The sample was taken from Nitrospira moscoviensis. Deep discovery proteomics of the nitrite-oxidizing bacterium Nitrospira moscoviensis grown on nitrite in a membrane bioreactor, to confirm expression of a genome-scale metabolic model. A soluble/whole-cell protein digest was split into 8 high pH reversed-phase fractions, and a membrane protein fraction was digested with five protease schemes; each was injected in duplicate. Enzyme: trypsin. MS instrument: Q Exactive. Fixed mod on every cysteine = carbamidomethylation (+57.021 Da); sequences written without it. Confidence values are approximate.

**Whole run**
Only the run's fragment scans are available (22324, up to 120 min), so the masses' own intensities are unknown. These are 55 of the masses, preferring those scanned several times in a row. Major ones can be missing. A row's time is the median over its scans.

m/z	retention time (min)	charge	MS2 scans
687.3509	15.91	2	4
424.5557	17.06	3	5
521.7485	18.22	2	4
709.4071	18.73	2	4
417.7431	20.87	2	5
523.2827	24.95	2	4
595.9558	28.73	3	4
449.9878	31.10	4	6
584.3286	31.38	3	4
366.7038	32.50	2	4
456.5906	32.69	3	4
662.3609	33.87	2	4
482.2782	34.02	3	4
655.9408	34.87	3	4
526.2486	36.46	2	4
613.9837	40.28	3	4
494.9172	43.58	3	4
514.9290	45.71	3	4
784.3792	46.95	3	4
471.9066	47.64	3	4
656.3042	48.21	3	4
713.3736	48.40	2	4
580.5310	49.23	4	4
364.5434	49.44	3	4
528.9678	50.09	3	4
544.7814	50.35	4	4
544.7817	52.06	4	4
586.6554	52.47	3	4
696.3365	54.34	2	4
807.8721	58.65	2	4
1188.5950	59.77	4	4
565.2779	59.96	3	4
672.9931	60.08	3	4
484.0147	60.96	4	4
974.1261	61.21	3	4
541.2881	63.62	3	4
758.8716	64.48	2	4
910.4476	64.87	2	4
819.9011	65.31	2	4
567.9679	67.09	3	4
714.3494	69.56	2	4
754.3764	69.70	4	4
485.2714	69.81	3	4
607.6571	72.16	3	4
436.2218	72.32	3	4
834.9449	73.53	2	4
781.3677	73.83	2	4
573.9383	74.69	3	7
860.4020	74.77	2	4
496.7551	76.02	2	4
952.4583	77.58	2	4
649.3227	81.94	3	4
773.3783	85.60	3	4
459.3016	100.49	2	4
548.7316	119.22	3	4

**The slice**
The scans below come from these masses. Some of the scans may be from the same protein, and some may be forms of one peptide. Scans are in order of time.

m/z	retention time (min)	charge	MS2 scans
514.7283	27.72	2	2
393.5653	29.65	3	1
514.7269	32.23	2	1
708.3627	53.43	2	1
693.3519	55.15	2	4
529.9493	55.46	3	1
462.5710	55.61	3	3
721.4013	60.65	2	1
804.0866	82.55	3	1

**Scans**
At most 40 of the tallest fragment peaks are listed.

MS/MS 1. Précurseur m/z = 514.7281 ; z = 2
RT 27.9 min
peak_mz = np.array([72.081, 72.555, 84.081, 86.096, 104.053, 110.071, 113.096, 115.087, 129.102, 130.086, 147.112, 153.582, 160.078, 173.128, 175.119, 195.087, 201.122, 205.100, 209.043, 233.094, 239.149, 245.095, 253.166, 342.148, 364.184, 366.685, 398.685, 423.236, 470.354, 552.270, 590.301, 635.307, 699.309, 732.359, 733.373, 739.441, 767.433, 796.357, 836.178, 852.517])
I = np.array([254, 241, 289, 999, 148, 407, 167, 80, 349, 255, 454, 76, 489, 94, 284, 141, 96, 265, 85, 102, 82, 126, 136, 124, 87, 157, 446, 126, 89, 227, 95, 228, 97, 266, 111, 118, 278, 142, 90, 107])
Labelled peaks: 175.119 y1, 423.236 y3, 552.270 y4, 699.309 y5, 796.357 y6, 398.685 y6++, 233.094 b2, 635.307 y5-CH4SO, 732.359 y6-CH4SO, 366.685 y6-CH4SO++, 205.100 a2, 104.053 Imm-M
Top hit: MTPM(+15.99)ETFR
Confidence: almost certain, 99%
Source protein: Heat shock protein, Hsp20 family (NITMOv2_2172, A0A0K2GCK4)

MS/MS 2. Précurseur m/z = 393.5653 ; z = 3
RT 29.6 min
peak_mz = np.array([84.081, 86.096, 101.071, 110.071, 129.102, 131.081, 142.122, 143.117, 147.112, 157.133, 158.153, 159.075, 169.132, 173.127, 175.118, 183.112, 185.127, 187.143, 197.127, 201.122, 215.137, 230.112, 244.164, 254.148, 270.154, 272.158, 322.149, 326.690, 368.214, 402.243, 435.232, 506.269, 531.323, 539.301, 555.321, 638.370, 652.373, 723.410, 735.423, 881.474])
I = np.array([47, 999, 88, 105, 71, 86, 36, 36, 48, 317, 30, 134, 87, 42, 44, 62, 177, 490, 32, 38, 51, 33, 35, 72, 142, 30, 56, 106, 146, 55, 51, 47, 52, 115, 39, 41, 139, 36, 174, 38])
Labelled peaks: 147.112 y1, 555.321 y5, 652.373 y6, 326.690 y6++, 723.410 y7, 881.474 y9, 185.127 b2, 129.102 y1-H2O, 201.122 y2-NH3, 157.133 a2, 131.081 int(SA-CO), 159.075 int(SA), 230.112 int(SAA), 254.148 int(ALS-H2O), 272.158 int(ALS), 322.149 int(PSH), 435.232 int(PSHI), 506.269 int(PSHIA), 84.081 Imm-K-NH3, 86.096 Imm-L/I, 110.071 Imm-H
Top hit: LALSAAPSHIAK
Confidence: almost certain, 99%
Source protein: Lipoprotein (NITMOv2_1899, A0A0K2GBS1)

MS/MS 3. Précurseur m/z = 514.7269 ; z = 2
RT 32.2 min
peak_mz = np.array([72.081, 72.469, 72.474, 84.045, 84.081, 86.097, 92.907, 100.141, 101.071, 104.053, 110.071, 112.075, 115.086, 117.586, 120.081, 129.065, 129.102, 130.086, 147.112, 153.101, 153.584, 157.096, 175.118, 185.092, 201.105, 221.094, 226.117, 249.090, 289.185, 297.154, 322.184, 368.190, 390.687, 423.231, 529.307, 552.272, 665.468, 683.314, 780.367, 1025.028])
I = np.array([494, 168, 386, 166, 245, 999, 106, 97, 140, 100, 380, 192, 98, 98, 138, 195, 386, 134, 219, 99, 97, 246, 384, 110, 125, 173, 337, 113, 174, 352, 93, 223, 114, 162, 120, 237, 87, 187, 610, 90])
Same precursor as scan 1, but 4 min later. A modification may sit on another residue here, which would move the fragments between the two sites. The peaks in common include that scan's y1, y3 and y4.
Labelled peaks: 175.118 y1, 322.184 y2, 423.231 y3, 552.272 y4, 683.314 y5, 780.367 y6, 390.687 y6++, 249.090 b2, 185.092 b2-CH4SO, 221.094 a2, 84.045 Imm-E-H2O, 104.053 Imm-M, 120.081 Imm-F
Top hit: M(+15.99)TPMETFR
Confidence: almost certain, 99%
Source protein: Heat shock protein, Hsp20 family (NITMOv2_2172, A0A0K2GCK4)

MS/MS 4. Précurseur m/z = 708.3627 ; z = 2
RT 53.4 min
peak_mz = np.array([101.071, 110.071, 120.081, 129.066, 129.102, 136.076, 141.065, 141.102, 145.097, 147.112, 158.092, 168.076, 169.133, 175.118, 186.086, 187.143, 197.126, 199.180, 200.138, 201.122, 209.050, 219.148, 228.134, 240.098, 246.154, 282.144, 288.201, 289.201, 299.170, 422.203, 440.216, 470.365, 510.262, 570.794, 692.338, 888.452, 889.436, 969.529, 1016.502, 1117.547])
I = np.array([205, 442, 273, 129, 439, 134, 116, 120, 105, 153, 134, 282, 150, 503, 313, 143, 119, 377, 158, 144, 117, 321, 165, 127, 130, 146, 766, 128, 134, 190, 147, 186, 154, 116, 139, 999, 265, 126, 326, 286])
Labelled peaks: 175.118 y1, 288.201 y2, 692.338 y6, 888.452 y8, 1016.502 y10, 1117.547 y11, 186.086 b2, 299.170 b3, 168.076 b2-H2O, 282.144 b3-NH3, 440.216 b5-NH3, 510.262 b6-H2O, 101.071 a1, 158.092 a2, 129.066 int(GA), 169.133 int(PV-CO), 197.126 int(PV)
Top hit: QGLTGAPVMASDLR
Confidence: almost certain, 99%
Source protein: UDP-N-acetylglucosamine 1-carboxyvinyltransferase (murA, A0A0K2G8H1)

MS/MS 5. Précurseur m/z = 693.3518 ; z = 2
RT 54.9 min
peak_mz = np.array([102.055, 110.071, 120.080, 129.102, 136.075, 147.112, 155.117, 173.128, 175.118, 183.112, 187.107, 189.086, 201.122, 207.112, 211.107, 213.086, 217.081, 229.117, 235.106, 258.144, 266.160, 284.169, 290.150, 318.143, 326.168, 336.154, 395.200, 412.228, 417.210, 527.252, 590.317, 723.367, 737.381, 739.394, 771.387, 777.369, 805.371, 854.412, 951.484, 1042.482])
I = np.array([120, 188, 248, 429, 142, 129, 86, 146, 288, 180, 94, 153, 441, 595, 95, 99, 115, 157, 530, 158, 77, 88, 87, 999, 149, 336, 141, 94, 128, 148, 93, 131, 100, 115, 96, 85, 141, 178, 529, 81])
Labelled peaks: 147.112 y1, 284.169 y2, 412.228 y3, 527.252 y4, 951.484 y8, 235.106 b2, 336.154 b3, 129.102 y1-H2O, 266.160 y2-H2O, 395.200 y3-NH3, 318.143 b3-H2O, 417.210 b4-H2O, 207.112 a2, 173.128 int(TV-CO), 183.112 int(TV-H2O), 201.122 int(TV), 213.086 int(PD), 229.117 int(DL), 326.168 int(PDL), 110.071 Imm-H, 120.080 Imm-F
Top hit: SFTVPDLVDQHK
Confidence: almost certain, 99%
Source protein: Heat shock protein, Hsp20 family (NITMOv2_2172, A0A0K2GCK4)

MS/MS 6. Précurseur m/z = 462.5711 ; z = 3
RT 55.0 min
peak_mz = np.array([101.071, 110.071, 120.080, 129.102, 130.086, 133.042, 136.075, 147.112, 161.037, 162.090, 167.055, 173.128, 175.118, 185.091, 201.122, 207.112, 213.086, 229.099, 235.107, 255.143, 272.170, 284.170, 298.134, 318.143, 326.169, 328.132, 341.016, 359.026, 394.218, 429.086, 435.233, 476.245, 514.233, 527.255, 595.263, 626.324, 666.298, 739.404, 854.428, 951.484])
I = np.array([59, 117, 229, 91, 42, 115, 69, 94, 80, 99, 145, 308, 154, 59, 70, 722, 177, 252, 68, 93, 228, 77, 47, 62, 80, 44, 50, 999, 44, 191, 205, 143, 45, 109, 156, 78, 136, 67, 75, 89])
The same neutral mass as scan 5, at another charge and at about the same time. The peaks in common include scan 5's b2, y1, y2, y4 and y8.
Labelled peaks: 147.112 y1, 284.170 y2, 527.255 y4, 626.324 y5, 739.404 y6, 854.428 y7, 951.484 y8, 476.245 y8++, 235.107 b2, 129.102 y1-H2O, 130.086 y1-NH3, 394.218 y3-H2O, 318.143 b3-H2O, 207.112 a2, 326.169 int(PDL), 101.071 Imm-Q, 110.071 Imm-H, 120.080 Imm-F
Top hit: SFTVPDLVDQHK
Confidence: almost certain, 99%
Source protein: Heat shock protein, Hsp20 family (NITMOv2_2172, A0A0K2GCK4)

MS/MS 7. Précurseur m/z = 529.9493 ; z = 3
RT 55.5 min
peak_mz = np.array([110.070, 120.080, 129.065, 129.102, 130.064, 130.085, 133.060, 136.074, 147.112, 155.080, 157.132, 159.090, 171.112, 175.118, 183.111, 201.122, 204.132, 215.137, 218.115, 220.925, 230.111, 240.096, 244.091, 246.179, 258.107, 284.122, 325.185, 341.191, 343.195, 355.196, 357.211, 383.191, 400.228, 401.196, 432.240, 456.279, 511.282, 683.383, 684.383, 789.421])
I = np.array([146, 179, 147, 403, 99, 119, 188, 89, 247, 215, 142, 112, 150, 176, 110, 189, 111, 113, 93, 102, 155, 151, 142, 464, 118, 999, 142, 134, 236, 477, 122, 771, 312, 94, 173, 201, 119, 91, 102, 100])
Labelled peaks: 147.112 y1, 789.421 y7, 171.112 b2, 129.102 y1-H2O, 130.085 y1-NH3, 201.122 y2-NH3, 110.070 Imm-H, 136.074 Imm-Y
Top hit: LGADISIEHGYITAK
Confidence: about even, 60%
Source protein: UDP-N-acetylglucosamine 1-carboxyvinyltransferase (murA, A0A0K2G8H1), if the peptide is right

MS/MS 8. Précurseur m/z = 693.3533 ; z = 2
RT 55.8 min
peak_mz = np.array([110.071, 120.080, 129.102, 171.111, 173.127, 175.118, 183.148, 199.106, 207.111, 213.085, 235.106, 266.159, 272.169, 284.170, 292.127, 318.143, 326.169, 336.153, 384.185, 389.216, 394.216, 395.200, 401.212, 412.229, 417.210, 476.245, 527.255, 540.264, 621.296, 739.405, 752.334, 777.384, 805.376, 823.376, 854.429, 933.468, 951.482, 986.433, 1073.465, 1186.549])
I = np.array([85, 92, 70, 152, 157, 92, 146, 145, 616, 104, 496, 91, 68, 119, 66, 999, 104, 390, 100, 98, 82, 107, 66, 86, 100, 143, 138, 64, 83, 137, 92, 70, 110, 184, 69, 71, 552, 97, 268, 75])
Same neutral mass as scan 6, in a different charge state. Shared peaks include scan 6's b2, y2, y4, y6, y7, y8 and y8++.
Labelled peaks: 284.170 y2, 412.229 y3, 527.255 y4, 739.405 y6, 854.429 y7, 951.482 y8, 476.245 y8++, 235.106 b2, 336.153 b3, 129.102 y1-H2O, 266.159 y2-H2O, 394.216 y3-H2O, 395.200 y3-NH3, 933.468 y8-H2O, 318.143 b3-H2O, 417.210 b4-H2O, 207.111 a2, 213.085 int(PD), 326.169 int(PDL), 540.264 int(PDLVD), 110.071 Imm-H, 120.080 Imm-F
Top hit: SFTVPDLVDQHK
Confidence: almost certain, 99%
Source protein: Heat shock protein, Hsp20 family (NITMOv2_2172, A0A0K2GCK4)
Likely also present: TPISYAMGYPER (2+), giving 175.118 y1, 199.106 b2, 401.212 y3, 621.296 y5, 752.334 y6, 823.376 y7, 986.433 y8, 1073.465 y9, 1186.549 y10

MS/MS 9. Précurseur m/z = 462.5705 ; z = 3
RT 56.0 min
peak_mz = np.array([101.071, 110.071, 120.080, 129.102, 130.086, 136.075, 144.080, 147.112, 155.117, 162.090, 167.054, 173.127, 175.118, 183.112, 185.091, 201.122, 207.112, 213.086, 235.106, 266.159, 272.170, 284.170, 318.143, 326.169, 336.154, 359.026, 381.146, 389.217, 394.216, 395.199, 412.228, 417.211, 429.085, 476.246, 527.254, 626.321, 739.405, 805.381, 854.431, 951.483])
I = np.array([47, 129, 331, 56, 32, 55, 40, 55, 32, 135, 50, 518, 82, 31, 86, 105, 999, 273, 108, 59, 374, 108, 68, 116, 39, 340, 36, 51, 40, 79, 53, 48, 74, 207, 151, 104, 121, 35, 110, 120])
Same neutral mass as scan 5, at another charge. Recurring here: scan 5's b2, b3, y1, y2, y3, y4 and y8.
Labelled peaks: 147.112 y1, 284.170 y2, 412.228 y3, 527.254 y4, 626.321 y5, 739.405 y6, 854.431 y7, 951.483 y8, 476.246 y8++, 235.106 b2, 336.154 b3, 129.102 y1-H2O, 130.086 y1-NH3, 266.159 y2-H2O, 394.216 y3-H2O, 395.199 y3-NH3, 318.143 b3-H2O, 417.211 b4-H2O, 207.112 a2, 173.127 int(TV-CO), 183.112 int(TV-H2O), 185.091 int(PD-CO), 201.122 int(TV), 213.086 int(PD), 326.169 int(PDL), 381.146 int(DQH), 101.071 Imm-Q, 110.071 Imm-H, 120.080 Imm-F
Top hit: SFTVPDLVDQHK
Confidence: almost certain, 99%
Source protein: Heat shock protein, Hsp20 family (NITMOv2_2172, A0A0K2GCK4)

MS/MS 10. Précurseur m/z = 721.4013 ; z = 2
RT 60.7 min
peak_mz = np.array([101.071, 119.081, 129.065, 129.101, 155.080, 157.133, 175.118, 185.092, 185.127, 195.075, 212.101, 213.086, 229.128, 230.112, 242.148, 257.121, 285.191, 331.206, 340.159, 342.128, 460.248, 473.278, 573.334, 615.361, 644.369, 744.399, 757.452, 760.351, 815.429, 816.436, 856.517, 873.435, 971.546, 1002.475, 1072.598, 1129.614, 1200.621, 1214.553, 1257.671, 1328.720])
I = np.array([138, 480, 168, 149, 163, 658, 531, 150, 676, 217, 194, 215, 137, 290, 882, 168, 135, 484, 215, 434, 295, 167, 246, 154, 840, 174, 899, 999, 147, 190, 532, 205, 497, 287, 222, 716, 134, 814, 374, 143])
Labelled peaks: 175.118 y1, 331.206 y3, 460.248 y4, 573.334 y5, 644.369 y6, 757.452 y7, 856.517 y8, 971.546 y9, 1072.598 y10, 1129.614 y11, 1257.671 y13, 1328.720 y14, 185.127 b2, 242.148 b3, 157.133 a2, 101.071 int(AG-CO), 129.065 int(AG), 257.121 int(AGAG)
Top hit: IAGAGTDVIAIEGVR
Confidence: almost certain, 99%
Source protein: UDP-N-acetylglucosamine 1-carboxyvinyltransferase (murA, A0A0K2G8H1)
Likely also present: TQPDELPGMWNR (2+), giving 230.112 b2, 760.351 y6, 873.435 y7, 1002.475 y8, 1214.553 y10

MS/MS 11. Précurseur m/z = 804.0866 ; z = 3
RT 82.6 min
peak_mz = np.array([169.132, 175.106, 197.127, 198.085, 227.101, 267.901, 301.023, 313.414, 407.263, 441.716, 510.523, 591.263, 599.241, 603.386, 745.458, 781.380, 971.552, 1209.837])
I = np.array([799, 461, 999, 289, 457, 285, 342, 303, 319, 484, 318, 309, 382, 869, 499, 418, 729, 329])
Labelled peaks: 407.263 y3, 603.386 y5, 745.458 y7, 971.552 y9, 781.380 b9-H2O
Top hit: QAAGTEGLATPVVEDPEAAPVIFK
Confidence: about even, 60%
Source protein: Uncharacterized protein (NITMOv2_1109, A0A0K2G9C6), if the peptide is right

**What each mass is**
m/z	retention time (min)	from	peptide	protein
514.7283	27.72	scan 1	MTPM(+15.99)ETFR	Heat shock protein, Hsp20 family (A0A0K2GCK4)
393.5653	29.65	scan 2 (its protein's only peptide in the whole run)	LALSAAPSHIAK	Lipoprotein (A0A0K2GBS1) (rests on one peptide)
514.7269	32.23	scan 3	M(+15.99)TPMETFR	Heat shock protein, Hsp20 family (A0A0K2GCK4)
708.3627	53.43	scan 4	QGLTGAPVMASDLR	murA
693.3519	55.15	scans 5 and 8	SFTVPDLVDQHK	Heat shock protein, Hsp20 family (A0A0K2GCK4)
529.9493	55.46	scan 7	LGADISIEHGYITAK (uncertain)	murA, if the peptide is right
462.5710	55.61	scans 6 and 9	SFTVPDLVDQHK	Heat shock protein, Hsp20 family (A0A0K2GCK4)
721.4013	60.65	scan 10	IAGAGTDVIAIEGVR	murA
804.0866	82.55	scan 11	QAAGTEGLATPVVEDPEAAPVIFK (uncertain)	Uncharacterized protein (A0A0K2G9C6), if the peptide is right

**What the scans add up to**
- Scans 1, 3, 5, 6, 8 and 9: 2 peptides of Heat shock protein, Hsp20 family (NITMOv2_2172, A0A0K2GCK4). These scans cover residues 6-13 and 112-123 of its 153 residues.
- Scans 4 and 10: 2 peptides of UDP-N-acetylglucosamine 1-carboxyvinyltransferase (murA, A0A0K2G8H1). These scans cover residues 205-219 and 357-370 of its 427 residues. Scan 7 may belong here too.